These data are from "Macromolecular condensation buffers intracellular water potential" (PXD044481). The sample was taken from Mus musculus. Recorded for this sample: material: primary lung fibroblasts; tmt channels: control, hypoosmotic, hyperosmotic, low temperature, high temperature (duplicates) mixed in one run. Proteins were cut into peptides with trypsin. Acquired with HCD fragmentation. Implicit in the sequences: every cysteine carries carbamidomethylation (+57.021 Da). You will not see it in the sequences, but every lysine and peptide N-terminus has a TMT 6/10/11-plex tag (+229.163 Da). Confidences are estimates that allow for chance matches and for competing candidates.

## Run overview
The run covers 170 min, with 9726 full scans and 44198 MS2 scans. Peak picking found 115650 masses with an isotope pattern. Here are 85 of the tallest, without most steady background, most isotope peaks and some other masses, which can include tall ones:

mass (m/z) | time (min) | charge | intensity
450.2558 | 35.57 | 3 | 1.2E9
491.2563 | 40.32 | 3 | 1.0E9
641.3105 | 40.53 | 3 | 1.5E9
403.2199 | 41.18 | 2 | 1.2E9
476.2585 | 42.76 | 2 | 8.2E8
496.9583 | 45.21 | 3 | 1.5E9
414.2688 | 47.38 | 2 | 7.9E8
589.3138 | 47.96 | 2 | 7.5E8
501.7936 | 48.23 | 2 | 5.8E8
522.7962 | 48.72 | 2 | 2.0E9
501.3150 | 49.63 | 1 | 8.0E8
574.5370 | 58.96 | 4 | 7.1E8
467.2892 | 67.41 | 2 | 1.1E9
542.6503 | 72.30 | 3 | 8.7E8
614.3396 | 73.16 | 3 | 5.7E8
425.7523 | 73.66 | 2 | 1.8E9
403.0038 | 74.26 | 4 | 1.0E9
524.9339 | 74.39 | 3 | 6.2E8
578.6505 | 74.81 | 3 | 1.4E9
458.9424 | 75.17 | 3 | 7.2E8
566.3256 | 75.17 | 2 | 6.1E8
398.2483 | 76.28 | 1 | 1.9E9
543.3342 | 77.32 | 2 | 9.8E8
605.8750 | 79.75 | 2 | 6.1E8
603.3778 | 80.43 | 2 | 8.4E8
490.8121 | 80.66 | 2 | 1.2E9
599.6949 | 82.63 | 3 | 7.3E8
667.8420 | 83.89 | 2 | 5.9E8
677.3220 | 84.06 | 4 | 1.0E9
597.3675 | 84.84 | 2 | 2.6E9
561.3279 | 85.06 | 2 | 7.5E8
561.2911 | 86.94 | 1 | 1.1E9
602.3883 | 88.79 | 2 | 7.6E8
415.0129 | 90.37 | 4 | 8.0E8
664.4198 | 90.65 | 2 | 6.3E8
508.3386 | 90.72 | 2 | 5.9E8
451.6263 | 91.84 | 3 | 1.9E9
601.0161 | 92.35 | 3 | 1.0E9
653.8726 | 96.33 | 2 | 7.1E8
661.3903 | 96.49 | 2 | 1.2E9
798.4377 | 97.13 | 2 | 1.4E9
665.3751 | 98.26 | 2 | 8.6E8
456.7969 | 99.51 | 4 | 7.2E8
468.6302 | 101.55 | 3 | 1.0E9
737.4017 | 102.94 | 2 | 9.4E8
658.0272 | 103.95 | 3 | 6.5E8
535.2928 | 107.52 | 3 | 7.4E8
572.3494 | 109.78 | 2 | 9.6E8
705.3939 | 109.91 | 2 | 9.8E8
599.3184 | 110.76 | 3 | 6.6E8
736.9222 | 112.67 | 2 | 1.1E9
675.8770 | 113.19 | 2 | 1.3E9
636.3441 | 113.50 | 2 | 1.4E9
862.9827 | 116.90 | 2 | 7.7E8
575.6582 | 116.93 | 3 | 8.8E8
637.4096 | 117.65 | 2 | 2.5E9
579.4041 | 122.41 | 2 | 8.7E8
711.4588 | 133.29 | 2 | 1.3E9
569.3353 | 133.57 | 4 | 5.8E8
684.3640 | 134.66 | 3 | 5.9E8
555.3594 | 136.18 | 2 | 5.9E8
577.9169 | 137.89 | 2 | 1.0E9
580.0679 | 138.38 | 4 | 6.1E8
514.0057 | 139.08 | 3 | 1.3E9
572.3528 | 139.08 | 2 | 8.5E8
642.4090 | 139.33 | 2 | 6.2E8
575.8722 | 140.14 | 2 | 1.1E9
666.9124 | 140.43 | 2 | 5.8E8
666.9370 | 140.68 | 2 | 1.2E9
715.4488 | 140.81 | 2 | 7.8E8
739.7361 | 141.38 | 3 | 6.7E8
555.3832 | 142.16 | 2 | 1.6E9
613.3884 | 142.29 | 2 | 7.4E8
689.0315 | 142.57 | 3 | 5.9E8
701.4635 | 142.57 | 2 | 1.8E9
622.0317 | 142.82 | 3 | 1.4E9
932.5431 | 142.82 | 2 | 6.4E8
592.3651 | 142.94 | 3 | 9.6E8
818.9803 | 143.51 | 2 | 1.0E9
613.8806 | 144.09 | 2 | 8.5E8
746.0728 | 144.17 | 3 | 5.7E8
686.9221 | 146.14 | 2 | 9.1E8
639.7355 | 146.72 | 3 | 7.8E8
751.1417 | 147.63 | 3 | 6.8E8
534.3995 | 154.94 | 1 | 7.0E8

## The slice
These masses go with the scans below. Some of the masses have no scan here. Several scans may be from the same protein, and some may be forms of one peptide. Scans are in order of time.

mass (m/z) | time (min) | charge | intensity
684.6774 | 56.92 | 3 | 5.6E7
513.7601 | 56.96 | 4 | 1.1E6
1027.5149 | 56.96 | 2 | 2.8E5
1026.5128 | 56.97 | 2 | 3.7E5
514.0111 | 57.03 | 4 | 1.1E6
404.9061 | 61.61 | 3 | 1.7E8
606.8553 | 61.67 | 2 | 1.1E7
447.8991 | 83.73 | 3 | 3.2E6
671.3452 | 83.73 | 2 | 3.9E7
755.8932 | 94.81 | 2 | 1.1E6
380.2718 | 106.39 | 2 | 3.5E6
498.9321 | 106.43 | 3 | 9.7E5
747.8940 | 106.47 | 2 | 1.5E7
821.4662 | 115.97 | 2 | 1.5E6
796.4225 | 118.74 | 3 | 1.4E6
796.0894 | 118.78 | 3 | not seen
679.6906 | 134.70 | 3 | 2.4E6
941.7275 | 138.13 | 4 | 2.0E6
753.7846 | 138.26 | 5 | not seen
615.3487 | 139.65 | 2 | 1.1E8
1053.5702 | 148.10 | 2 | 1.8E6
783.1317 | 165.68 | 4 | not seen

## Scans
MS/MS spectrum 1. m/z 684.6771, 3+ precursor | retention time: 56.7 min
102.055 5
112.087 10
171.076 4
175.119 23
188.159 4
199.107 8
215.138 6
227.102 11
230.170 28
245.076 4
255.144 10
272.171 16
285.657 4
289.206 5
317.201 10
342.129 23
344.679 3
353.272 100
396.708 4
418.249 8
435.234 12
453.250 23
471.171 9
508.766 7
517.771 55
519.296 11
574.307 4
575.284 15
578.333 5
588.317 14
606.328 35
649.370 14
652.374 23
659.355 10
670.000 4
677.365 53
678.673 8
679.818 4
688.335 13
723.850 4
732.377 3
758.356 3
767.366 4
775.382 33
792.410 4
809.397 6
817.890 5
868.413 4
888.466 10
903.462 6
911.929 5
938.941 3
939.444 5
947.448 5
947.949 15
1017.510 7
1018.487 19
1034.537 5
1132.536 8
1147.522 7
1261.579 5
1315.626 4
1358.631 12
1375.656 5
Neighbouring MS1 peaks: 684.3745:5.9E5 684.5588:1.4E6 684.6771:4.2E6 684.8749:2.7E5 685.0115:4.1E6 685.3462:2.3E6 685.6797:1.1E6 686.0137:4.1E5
What each peak is: imm E = 102.06, imm R-NH3 = 112.09, y1 = 175.12, int PE-CO = 199.11, int PE = 227.10, tag ion = 230.17, int ED = 245.08, y2-NH3 = 255.14, y2 = 272.17, a1 = 289.21, b1 = 317.20, int PED = 342.13, y5-NH3^2 = 344.68, y6^2 = 396.71, b2 = 418.25, y3 = 435.23, y7^2 = 453.25, int PEDE = 471.17, y8-H2O^2 = 508.77, y8^2 = 517.77, b3 = 519.30, y4-NH3 = 574.31, y9^2 = 575.28, a4 = 578.33, b4-H2O = 588.32, b4 = 606.33, a5 = 649.37, b5-H2O = 659.36, b5 = 677.37, parent-H2O^3 = 678.67, y11-NH3^2 = 679.82, y11^2 = 688.34, y12^2 = 723.85, y13-H2O^2 = 758.36, y13^2 = 767.37, y6-NH3 = 775.38, y6 = 792.41, b13^2 = 809.40, y14^2 = 817.89, y15^2 = 868.41, y7-NH3 = 888.47, b7 = 903.46, y8-NH3 = 1017.51, b8 = 1018.49, y8 = 1034.54, y9-NH3 = 1132.54, b9 = 1147.52, y10-NH3 = 1261.58, y11-NH3 = 1358.63, y11 = 1375.66
First choice: STTSAPEDEISNRYPR
Certainty: secure
From: PRKC apoptosis WT1 regulator protein (Pawr, Q925B0)

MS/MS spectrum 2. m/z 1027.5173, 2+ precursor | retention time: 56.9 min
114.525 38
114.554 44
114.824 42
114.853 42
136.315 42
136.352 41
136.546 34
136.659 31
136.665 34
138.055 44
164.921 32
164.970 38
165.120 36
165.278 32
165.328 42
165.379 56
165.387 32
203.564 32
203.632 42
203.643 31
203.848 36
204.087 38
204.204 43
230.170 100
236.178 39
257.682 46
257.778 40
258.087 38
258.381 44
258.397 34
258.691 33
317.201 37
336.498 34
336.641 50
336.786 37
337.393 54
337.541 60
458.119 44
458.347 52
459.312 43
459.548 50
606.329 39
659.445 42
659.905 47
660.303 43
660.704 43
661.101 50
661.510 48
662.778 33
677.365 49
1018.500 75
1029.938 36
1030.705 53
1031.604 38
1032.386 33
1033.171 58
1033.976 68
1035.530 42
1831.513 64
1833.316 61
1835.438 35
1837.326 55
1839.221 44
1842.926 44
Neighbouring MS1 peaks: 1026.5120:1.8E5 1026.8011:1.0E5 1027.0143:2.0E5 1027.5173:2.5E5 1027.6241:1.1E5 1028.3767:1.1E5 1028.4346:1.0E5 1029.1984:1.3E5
What each peak is: tag ion = 230.17, b1 = 317.20, b4 = 606.33, b5 = 677.37, b8 = 1018.50
First choice: STTSAPEDEISNRYPR with an M+2 precursor
Certainty: uncertain
From: PRKC apoptosis WT1 regulator protein (Pawr, Q925B0), if the peptide is right

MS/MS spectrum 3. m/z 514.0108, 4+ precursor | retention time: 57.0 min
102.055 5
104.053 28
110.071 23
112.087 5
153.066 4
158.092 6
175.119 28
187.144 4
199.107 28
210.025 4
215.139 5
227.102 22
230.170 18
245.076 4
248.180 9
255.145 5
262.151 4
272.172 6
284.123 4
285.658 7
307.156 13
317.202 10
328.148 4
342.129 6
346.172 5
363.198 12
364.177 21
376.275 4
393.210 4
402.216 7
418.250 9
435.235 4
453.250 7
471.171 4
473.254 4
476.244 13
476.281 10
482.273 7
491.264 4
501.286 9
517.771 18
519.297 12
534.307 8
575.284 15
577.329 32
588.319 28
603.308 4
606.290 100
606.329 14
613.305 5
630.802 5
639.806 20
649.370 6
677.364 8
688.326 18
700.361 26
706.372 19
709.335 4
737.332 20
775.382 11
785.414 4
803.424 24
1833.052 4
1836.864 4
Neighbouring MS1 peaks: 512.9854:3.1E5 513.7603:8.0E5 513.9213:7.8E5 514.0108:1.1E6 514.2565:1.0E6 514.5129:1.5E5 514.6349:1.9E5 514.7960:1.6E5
What each peak is: imm E = 102.06, imm R-NH3 = 112.09, y1-NH3 = 158.09, y1 = 175.12, tag ion = 230.17, y2-NH3 = 255.15, y2 = 272.17, b1 = 317.20, int PED = 342.13, b2 = 418.25, y3 = 435.24, y7^2 = 453.25, int PEDE = 471.17, b3-H2O = 501.29, y8^2 = 517.77, b3 = 519.30, y9^2 = 575.28, b4-H2O = 588.32, b4 = 606.33, y10-H2O^2 = 630.80, y10^2 = 639.81, a5 = 649.37, b5 = 677.36, y11^2 = 688.33, y6-NH3 = 775.38
First choice: STTSAPEDEISNRYPR with an M+1 precursor
Certainty: secure
From: PRKC apoptosis WT1 regulator protein (Pawr, Q925B0)

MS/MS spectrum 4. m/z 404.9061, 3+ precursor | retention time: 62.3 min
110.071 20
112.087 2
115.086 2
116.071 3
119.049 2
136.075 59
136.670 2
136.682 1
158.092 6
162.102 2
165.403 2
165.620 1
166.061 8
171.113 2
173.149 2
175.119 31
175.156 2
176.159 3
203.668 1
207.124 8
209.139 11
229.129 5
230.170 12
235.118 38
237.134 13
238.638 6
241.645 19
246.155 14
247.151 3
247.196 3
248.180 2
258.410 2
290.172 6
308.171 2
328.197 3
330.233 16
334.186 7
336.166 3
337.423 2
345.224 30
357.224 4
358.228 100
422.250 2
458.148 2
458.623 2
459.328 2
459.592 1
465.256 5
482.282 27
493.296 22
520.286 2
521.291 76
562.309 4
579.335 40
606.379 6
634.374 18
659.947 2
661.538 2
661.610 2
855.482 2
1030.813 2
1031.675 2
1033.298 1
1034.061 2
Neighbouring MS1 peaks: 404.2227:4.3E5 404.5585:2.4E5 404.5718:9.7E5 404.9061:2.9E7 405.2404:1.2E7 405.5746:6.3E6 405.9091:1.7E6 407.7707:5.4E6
What each peak is: imm H = 110.07, imm R-NH3 = 112.09, imm Y = 136.08, y1-NH3 = 158.09, int VA = 171.11, y1 = 175.12, int PH-CO = 207.12, int HV-CO = 209.14, y2-NH3 = 229.13, tag ion = 230.17, int PH = 235.12, int HV = 237.13, y4^2 = 241.65, y2 = 246.16, y5^2 = 290.17, int HVA = 308.17, y3-NH3 = 328.20, a1 = 330.23, int PHV = 334.19, y3 = 345.22, b1 = 358.23, y4-NH3 = 465.26, y4 = 482.28, a2 = 493.30, b2 = 521.29, y5-NH3 = 562.31, y5 = 579.34, a3 = 606.38, b3 = 634.37, y7 = 855.48
First choice: QYLPHVAR
Certainty: secure
From: Surfeit locus protein 4 (Surf4, Q64310)

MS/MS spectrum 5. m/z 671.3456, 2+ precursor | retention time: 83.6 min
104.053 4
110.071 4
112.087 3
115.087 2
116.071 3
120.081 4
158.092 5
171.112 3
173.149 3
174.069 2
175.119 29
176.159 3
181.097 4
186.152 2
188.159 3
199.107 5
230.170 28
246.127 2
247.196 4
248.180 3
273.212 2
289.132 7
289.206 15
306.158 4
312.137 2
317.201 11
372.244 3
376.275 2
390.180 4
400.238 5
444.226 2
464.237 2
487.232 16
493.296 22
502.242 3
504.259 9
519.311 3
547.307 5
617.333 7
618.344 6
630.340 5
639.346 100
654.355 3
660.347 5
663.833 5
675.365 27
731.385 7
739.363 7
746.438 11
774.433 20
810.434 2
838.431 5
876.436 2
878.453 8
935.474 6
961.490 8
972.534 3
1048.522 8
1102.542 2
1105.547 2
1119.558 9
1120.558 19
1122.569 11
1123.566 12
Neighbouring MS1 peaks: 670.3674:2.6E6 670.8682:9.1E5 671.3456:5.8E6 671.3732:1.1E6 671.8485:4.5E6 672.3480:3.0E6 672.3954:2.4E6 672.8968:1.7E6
What each peak is: imm M = 104.05, imm R-NH3 = 112.09, imm F = 120.08, y1-NH3 = 158.09, y1 = 175.12, tag ion = 230.17, y2-NH3 = 289.13, a1 = 289.21, y2 = 306.16, b1 = 317.20, y3-NH3 = 390.18, b2-CH4SO = 400.24, b2 = 464.24, y4-NH3 = 487.23, y4 = 504.26, b3-CH4SO = 547.31, b4-CH4SO = 618.34, parent-CH4SO^2 = 639.35, y6 = 660.35, b5-CH4SO = 675.37, y7 = 731.39, b5 = 739.36, b6-CH4SO = 774.43, a6 = 810.43, b6 = 838.43, y8 = 878.45, y9-CH4SO = 961.49, b8-CH4SO = 972.53
First choice: SM[+15.9949]FAGVPTMR
Certainty: secure
From: Surfeit locus protein 4 (Surf4, Q64310)

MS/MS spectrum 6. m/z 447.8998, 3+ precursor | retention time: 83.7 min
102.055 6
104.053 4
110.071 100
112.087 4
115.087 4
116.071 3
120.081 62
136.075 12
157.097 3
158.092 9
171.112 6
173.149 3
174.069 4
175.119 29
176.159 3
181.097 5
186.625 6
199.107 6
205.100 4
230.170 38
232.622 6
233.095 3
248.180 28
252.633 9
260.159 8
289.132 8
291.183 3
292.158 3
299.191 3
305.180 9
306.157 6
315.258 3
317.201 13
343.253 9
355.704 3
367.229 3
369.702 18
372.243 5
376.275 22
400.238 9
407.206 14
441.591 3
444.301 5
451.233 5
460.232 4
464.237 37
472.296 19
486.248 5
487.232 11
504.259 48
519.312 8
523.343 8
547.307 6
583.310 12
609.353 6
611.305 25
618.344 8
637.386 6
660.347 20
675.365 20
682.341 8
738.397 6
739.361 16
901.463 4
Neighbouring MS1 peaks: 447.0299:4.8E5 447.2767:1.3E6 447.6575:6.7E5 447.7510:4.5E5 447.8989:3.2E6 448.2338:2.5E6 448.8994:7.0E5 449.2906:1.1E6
The same neutral mass as scan 5, at another charge and at about the same time. Shared peaks include scan 5's b1, b2, b5, y1, y2, y4 and y6.
What each peak is: imm M = 104.05, imm R-NH3 = 112.09, imm F = 120.08, int GV = 157.10, y1-NH3 = 158.09, int PT-CO = 171.11, y1 = 175.12, int PT-H2O = 181.10, int PT = 199.11, int TM-CO = 205.10, tag ion = 230.17, int TM = 233.10, y4^2 = 252.63, y2-NH3 = 289.13, y2 = 306.16, b1 = 317.20, b2-CH4SO = 400.24, y3 = 407.21, b2 = 464.24, y4-H2O = 486.25, y4-NH3 = 487.23, y4 = 504.26, b3-CH4SO = 547.31, a3 = 583.31, b3 = 611.31, b4-CH4SO = 618.34, y6 = 660.35, b5-CH4SO = 675.37, b4 = 682.34, b5 = 739.36
First choice: SM[+15.9949]FAGVPTMR
Certainty: secure
From: Surfeit locus protein 4 (Surf4, Q64310)

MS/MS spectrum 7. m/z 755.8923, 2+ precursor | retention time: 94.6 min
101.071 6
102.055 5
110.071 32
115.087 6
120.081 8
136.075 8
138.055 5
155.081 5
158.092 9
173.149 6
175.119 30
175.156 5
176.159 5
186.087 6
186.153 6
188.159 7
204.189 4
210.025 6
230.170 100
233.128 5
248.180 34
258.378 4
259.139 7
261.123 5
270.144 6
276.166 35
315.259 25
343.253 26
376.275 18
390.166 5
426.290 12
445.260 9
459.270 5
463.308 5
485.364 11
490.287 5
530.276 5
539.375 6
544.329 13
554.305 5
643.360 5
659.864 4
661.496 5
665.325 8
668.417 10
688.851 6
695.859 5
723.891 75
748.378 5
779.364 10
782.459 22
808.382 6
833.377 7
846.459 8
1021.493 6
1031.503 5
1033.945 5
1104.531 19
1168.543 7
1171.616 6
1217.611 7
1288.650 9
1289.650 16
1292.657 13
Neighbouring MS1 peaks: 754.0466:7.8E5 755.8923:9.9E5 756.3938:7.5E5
What each peak is: imm E = 102.06, imm Y = 136.08, y1-NH3 = 158.09, y1 = 175.12, tag ion = 230.17, y2-NH3 = 259.14, y2 = 276.17, a1 = 315.26, b1 = 343.25, int M[+15.9949]IE = 390.17, b2-CH4SO = 426.29, b2 = 490.29, b3-CH4SO = 539.38, y5 = 665.33, b4-CH4SO = 668.42, parent-CH4SO^2 = 723.89, y6 = 779.36, b5-CH4SO = 782.46, b5 = 846.46, y8 = 1021.49, y9-CH4SO = 1104.53, b8-CH4SO = 1171.62, b8-H2O = 1217.61
First choice: LM[+15.9949]IENPYETR
Certainty: secure
From: Protein unc-119 homolog B (Unc119b, Q8C4B4)

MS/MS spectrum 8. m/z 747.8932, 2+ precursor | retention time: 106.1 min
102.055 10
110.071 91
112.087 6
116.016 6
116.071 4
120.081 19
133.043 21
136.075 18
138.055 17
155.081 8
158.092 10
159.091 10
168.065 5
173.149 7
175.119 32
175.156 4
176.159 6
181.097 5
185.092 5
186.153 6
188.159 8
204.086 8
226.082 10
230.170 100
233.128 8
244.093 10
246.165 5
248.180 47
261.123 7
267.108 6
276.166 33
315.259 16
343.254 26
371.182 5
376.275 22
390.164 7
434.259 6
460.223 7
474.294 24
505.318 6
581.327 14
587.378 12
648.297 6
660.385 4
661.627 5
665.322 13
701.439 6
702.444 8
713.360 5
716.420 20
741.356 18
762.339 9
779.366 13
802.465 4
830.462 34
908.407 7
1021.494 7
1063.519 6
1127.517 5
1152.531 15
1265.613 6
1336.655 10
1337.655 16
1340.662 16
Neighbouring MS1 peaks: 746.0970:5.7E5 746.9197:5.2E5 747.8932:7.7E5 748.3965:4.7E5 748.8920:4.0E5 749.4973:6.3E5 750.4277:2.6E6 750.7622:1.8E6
Relative to scan 7, this peptide measures about 16.00 Da lighter. Shared peaks include that scan's b1, y1, y2, y5, y6 and y8. Shifted by that mass: scan 7's b2 to 474.29, b5 to 830.46.
What each peak is: imm E = 102.06, imm R-NH3 = 112.09, imm Y = 136.08, y1-NH3 = 158.09, y1 = 175.12, tag ion = 230.17, y2 = 276.17, a1 = 315.26, b1 = 343.25, int PYE = 390.16, b2 = 474.29, b3 = 587.38, y5-NH3 = 648.30, y5 = 665.32, b4 = 716.42, y6-NH3 = 762.34, y6 = 779.37, a5 = 802.47, b5 = 830.46, y7 = 908.41, y8 = 1021.49, y9 = 1152.53
First choice: LMIENPYETR
Certainty: secure
From: Protein unc-119 homolog B (Unc119b, Q8C4B4)

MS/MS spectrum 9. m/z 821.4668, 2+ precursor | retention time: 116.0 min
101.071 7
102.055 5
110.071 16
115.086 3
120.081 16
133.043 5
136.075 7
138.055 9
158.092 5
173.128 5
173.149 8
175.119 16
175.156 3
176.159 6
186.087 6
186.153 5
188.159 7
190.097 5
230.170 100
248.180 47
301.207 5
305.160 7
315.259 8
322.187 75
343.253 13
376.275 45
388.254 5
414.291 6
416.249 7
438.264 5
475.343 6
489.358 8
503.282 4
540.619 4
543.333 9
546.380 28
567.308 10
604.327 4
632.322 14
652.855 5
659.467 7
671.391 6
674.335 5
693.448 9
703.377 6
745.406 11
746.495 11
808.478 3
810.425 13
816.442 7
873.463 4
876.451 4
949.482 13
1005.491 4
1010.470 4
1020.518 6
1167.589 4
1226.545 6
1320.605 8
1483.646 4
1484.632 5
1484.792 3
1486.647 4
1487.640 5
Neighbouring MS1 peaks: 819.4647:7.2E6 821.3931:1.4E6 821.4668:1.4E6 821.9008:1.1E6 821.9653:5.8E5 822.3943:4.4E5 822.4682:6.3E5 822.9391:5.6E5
What each peak is: imm Q = 101.07, imm E = 102.06, imm F = 120.08, imm Y = 136.08, tag ion = 230.17, a1 = 315.26, b1 = 343.25, y1 = 376.28, b2 = 414.29, y2 = 475.34, b3 = 543.33, b4 = 671.39, y4 = 693.45, y5 = 808.48, b5-H2O = 816.44, b6 = 949.48, b7 = 1020.52, b8 = 1167.59
First choice: LAEQYDAFVK
Certainty: secure
From: Akirin-2 (Akirin2, B1AXD8)
Further peaks fit a co-eluting peptide: WSELAGCTADFR (2+), giving y1 = 175.12, y2 = 322.19, b2 = 503.28, b3 = 632.32, b4 = 745.41, b6 = 873.46, y9 = 1010.47, y11 = 1226.55, b10 = 1320.61

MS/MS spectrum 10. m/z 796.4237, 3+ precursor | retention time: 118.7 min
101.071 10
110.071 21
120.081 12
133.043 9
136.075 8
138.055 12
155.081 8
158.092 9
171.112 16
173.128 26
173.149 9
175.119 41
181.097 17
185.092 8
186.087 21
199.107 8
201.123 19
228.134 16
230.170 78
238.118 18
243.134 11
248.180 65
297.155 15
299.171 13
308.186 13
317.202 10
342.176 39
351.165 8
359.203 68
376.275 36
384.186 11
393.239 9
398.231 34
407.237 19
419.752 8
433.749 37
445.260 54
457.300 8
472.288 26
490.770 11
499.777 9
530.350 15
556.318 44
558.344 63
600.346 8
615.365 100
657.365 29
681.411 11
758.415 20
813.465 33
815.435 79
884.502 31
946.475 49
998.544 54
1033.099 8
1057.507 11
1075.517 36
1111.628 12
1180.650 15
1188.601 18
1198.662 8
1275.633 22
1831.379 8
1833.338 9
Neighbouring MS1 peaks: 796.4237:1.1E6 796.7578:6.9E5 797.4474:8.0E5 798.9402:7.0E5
What each peak is: imm Q = 101.07, int GP = 155.08, y1-NH3 = 158.09, int LG = 171.11, int LS-CO = 173.13, y1 = 175.12, int PT-H2O = 181.10, int PS = 185.09, int AN = 186.09, int PT = 199.11, int LS = 201.12, y4-NH3^2 = 228.13, tag ion = 230.17, int LE = 243.13, int QLG = 299.17, b1 = 317.20, y3-NH3 = 342.18, y3 = 359.20, int PTAN = 384.19, b2 = 445.26, y4 = 472.29, a3 = 530.35, b3 = 558.34, y5 = 600.35, b4 = 615.37, y6 = 657.37, y7 = 758.42, b6 = 813.47, y8 = 815.44, b7 = 884.50, y9 = 946.48, b8 = 998.54, y10-H2O = 1057.51, y10 = 1075.52, b9 = 1111.63, b10-H2O = 1180.65, y11 = 1188.60, b10 = 1198.66, y12 = 1275.63
First choice: SQLGPTANLSLEMGTGQLPSR with an M+1 precursor
Certainty: secure
From: Aryl hydrocarbon receptor nuclear translocator (Arnt, P53762)

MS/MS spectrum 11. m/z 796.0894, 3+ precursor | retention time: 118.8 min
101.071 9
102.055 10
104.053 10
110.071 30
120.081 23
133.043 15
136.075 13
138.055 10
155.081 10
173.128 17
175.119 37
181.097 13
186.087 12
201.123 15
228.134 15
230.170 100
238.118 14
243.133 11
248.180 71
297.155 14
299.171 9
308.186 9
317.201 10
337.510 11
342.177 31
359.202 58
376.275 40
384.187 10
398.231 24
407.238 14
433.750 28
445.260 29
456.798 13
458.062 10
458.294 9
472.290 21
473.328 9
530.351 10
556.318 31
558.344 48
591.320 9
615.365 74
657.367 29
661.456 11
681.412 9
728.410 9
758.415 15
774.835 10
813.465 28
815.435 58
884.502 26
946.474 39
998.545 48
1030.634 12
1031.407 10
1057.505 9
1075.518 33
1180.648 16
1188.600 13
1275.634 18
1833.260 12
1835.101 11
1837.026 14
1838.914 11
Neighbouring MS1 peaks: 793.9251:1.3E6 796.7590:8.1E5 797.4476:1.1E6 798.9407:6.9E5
What each peak is: imm Q = 101.07, imm E = 102.06, imm M = 104.05, int GP = 155.08, int LS-CO = 173.13, y1 = 175.12, int AN = 186.09, int LS = 201.12, y4-NH3^2 = 228.13, tag ion = 230.17, int LE = 243.13, int QLG = 299.17, b1 = 317.20, y3-NH3 = 342.18, y3 = 359.20, int PTAN = 384.19, b2 = 445.26, y4 = 472.29, a3 = 530.35, b3 = 558.34, b4 = 615.37, y6 = 657.37, y7 = 758.42, b6 = 813.47, y8 = 815.44, b7 = 884.50, y9 = 946.47, b8 = 998.55, y10-H2O = 1057.51, y10 = 1075.52, b10-H2O = 1180.65, y11 = 1188.60, y12 = 1275.63
First choice: SQLGPTANLSLEMGTGQLPSR
Certainty: secure
From: Aryl hydrocarbon receptor nuclear translocator (Arnt, P53762)

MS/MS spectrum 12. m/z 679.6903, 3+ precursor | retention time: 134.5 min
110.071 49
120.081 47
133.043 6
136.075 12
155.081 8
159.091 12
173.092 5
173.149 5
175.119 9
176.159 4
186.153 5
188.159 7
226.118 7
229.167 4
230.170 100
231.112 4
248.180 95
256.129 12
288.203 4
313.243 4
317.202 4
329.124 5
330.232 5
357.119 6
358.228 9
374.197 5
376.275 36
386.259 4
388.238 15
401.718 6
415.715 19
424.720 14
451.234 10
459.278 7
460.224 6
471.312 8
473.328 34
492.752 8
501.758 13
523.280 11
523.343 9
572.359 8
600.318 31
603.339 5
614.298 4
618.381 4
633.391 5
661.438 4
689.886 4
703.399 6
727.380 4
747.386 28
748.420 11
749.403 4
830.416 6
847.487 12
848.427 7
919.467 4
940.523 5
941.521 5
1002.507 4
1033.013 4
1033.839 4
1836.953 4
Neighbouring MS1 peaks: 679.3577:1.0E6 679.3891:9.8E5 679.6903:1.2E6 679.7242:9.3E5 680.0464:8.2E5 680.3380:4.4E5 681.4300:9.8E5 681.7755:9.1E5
What each peak is: no ion series assigned
First choice: unknown

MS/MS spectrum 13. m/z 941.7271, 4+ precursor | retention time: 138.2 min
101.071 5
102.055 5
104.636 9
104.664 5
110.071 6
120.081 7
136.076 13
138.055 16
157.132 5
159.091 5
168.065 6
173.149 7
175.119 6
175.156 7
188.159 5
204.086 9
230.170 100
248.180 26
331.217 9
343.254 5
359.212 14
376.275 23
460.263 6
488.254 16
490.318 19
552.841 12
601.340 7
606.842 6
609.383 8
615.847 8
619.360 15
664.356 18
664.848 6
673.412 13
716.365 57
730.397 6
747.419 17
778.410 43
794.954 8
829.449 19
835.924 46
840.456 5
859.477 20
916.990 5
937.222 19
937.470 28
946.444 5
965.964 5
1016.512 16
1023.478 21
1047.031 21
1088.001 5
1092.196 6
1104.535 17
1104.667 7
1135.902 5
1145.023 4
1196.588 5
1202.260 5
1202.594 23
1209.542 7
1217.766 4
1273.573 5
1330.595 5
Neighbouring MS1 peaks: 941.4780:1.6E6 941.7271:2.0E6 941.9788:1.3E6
What each peak is: imm Q = 101.07, imm E = 102.06, tag ion = 230.17, a1 = 331.22, b1 = 359.21, y1 = 376.28, a2 = 460.26, b2 = 488.25, y2 = 490.32, y5^2 = 552.84, b3 = 601.34, b8^2 = 606.84, y6^2 = 609.38, y3 = 619.36, b9^2 = 664.36, y7^2 = 673.41, b4 = 716.37, y4-NH3 = 730.40, y4 = 747.42, b11^2 = 778.41, y9^2 = 794.95, b5 = 829.45, b12^2 = 835.92, y10^2 = 859.48, y11^2 = 916.99, parent-NH3^4 = 937.22, parent-NH3^4 M+1 = 937.47, b14^2 = 965.96, y21^3 = 1016.51, b15^2 = 1023.48, y13^2 = 1047.03, b16^2 = 1088.00, y14^2 = 1104.54, y5 = 1104.67, b17^2 = 1145.02, b18^2 = 1209.54, y6 = 1217.77, b19^2 = 1273.57
First choice: EEIDLLNRDLDDMEDENEQLKQENK with an M+1 precursor
Certainty: secure
From: PRKC apoptosis WT1 regulator protein (Pawr, Q925B0)

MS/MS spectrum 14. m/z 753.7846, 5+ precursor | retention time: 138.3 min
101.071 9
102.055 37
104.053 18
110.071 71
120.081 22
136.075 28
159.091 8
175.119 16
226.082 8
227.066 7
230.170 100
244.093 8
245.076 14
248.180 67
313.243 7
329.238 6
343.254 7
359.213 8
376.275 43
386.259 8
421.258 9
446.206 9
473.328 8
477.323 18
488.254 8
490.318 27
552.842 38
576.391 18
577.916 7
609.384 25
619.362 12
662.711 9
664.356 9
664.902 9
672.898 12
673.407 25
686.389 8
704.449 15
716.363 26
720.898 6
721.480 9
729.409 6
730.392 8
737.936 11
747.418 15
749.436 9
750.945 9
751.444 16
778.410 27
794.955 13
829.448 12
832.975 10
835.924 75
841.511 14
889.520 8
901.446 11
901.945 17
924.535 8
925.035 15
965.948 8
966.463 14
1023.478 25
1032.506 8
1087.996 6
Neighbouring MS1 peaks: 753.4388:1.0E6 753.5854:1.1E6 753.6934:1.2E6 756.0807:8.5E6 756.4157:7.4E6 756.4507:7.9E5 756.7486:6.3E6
What each peak is: imm Q = 101.07, imm E = 102.06, imm M = 104.05, int EN-H2O = 226.08, int ED-H2O = 227.07, tag ion = 230.17, int EN = 244.09, int ED = 245.08, b1 = 359.21, y1 = 376.28, b2 = 488.25, y2 = 490.32, y5^2 = 552.84, y6^2 = 609.38, y3 = 619.36, b9^2 = 664.36, y7-NH3^2 = 664.90, y7^2 = 673.41, b4 = 716.36, b10^2 = 720.90, y4-H2O = 729.41, y4-NH3 = 730.39, y8^2 = 737.94, y4 = 747.42, b11^2 = 778.41, y9^2 = 794.96, b5 = 829.45, b12^2 = 835.92, b13^2 = 901.45, b13^2 M+1 = 901.95, b15^2 = 1023.48, b16^2 = 1088.00
First choice: EEIDLLNRDLDDMEDENEQLKQENK with an M+2 precursor
Certainty: secure
From: PRKC apoptosis WT1 regulator protein (Pawr, Q925B0)

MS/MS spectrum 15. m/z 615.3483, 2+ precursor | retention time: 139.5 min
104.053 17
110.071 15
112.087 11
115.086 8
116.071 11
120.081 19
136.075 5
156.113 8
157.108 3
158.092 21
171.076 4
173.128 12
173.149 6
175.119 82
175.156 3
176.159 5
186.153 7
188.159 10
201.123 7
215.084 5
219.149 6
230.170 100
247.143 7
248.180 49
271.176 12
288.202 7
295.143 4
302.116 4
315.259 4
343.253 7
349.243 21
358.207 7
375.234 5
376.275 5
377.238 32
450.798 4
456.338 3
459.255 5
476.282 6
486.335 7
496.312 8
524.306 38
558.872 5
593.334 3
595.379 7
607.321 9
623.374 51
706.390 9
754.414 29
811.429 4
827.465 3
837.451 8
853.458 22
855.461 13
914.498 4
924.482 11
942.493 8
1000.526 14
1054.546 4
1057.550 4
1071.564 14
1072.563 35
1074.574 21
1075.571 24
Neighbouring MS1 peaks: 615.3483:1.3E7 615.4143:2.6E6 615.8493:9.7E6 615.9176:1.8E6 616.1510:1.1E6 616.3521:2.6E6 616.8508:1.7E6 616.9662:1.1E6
What each peak is: imm M = 104.05, imm R-NH3 = 112.09, imm F = 120.08, y1-H2O = 157.11, y1-NH3 = 158.09, int SL-CO = 173.13, y1 = 175.12, int SL = 201.12, int FV-CO = 219.15, tag ion = 230.17, int FV = 247.14, y2-NH3 = 271.18, y2 = 288.20, a1 = 349.24, y3-NH3 = 358.21, y3 = 375.23, b1 = 377.24, y4-NH3 = 459.26, y4 = 476.28, a2 = 496.31, b2 = 524.31, a3 = 595.38, y5 = 607.32, b3 = 623.37, y6 = 706.39, b4 = 754.41, a5 = 827.47, b5-H2O = 837.45, y7 = 853.46, b5 = 855.46, a6 = 914.50, b6-H2O = 924.48, b6 = 942.49
First choice: FFVMTSLR
Certainty: secure
From: Tricarboxylate transport protein, mitochondrial (Slc25a1, Q8JZU2)

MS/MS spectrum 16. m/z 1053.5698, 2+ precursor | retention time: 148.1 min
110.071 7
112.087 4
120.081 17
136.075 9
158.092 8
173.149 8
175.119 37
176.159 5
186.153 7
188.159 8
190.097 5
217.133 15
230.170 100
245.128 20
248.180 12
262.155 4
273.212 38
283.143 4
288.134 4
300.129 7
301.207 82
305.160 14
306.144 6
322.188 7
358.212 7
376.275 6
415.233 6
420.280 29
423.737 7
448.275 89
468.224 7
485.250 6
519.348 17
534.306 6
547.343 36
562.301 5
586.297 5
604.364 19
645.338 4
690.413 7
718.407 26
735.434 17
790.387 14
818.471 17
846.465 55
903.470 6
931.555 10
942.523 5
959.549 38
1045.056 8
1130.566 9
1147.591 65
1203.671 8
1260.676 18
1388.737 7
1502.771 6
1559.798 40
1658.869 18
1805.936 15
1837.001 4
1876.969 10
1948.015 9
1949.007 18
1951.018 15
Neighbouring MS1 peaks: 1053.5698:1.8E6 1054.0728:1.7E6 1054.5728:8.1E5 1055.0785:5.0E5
What each peak is: imm R-NH3 = 112.09, imm F = 120.08, imm Y = 136.08, y1-NH3 = 158.09, y1 = 175.12, int PF-CO = 217.13, tag ion = 230.17, int PF = 245.13, a1 = 273.21, int GFT-H2O = 288.13, int GNQ = 300.13, b1 = 301.21, y2-NH3 = 305.16, int GFT = 306.14, y2 = 322.19, int LPF = 358.21, int PFIG = 415.23, a2 = 420.28, b2 = 448.28, y3-NH3 = 468.22, y3 = 485.25, a3 = 519.35, b3 = 547.34, int PFIGF = 562.30, y4 = 586.30, b4 = 604.36, a5 = 690.41, b5 = 718.41, y6 = 790.39, a6 = 818.47, b6 = 846.47, y7 = 903.47, a7 = 931.56, b7-NH3 = 942.52, b7 = 959.55, parent-NH3^2 = 1045.06, y9-NH3 = 1130.57, y9 = 1147.59, b9 = 1203.67, y10 = 1260.68, y11 = 1388.74, y12 = 1502.77, y13 = 1559.80, y14 = 1658.87, y15 = 1805.94
First choice: AFVGNQLPFIGFTYFR
Certainty: secure
From: Rho-associated protein kinase 2 (Rock2, P70336)

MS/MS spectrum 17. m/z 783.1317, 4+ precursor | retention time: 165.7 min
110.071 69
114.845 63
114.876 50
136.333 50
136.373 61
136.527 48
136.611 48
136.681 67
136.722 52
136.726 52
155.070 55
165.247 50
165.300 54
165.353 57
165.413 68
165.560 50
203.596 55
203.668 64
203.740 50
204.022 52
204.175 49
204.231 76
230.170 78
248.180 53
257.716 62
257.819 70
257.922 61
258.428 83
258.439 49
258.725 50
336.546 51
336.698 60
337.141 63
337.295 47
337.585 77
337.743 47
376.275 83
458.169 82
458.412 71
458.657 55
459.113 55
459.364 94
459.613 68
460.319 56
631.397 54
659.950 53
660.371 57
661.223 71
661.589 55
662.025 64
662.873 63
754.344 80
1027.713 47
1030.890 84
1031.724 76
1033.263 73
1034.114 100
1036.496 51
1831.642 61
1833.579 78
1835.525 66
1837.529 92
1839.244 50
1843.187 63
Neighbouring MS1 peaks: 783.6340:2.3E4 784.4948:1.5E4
What each peak is: no ion series assigned
First choice: unidentified

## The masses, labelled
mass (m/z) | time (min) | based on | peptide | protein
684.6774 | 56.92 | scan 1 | STTSAPEDEISNRYPR | Pawr
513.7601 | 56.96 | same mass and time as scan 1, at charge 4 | STTSAPEDEISNRYPR | Pawr
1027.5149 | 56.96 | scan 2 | STTSAPEDEISNRYPR with an M+2 precursor (only a guess) | Pawr, if the peptide is right
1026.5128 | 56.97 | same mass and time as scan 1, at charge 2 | STTSAPEDEISNRYPR | Pawr
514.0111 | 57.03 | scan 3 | STTSAPEDEISNRYPR with an M+1 precursor | Pawr
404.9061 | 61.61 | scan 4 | QYLPHVAR | Surf4
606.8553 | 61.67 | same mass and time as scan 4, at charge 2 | QYLPHVAR | Surf4
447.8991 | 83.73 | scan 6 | SM[+15.9949]FAGVPTMR | Surf4
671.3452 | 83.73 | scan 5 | SM[+15.9949]FAGVPTMR | Surf4
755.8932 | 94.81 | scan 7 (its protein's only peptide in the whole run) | LM[+15.9949]IENPYETR | Unc119b (rests on one peptide)
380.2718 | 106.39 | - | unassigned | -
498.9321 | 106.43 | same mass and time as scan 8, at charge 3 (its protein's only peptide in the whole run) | LMIENPYETR | Unc119b (rests on one peptide)
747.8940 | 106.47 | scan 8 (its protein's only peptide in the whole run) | LMIENPYETR | Unc119b (rests on one peptide)
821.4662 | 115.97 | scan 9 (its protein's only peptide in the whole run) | LAEQYDAFVK | Akirin2 (rests on one peptide)
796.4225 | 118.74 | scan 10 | SQLGPTANLSLEMGTGQLPSR with an M+1 precursor | Arnt
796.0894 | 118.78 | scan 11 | SQLGPTANLSLEMGTGQLPSR | Arnt
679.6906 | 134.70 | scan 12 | unassigned | -
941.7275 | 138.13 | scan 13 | EEIDLLNRDLDDMEDENEQLKQENK with an M+1 precursor | Pawr
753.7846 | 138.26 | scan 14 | EEIDLLNRDLDDMEDENEQLKQENK with an M+2 precursor | Pawr
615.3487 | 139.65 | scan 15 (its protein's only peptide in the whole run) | FFVMTSLR | Slc25a1 (rests on one peptide)
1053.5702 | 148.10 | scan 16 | AFVGNQLPFIGFTYFR | Rock2
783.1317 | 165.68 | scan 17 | unassigned | -

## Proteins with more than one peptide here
- Scans 1, 3, 13 and 14: 2 peptides of PRKC apoptosis WT1 regulator protein (Pawr, Q925B0). These scans cover residues 221-236 and 298-322 of its 333 residues. Scan 2 may belong here too.
- Scans 4, 5 and 6: 2 peptides of Surfeit locus protein 4 (Surf4, Q64310). These scans cover residues 23-30 and 140-149 of its 269 residues.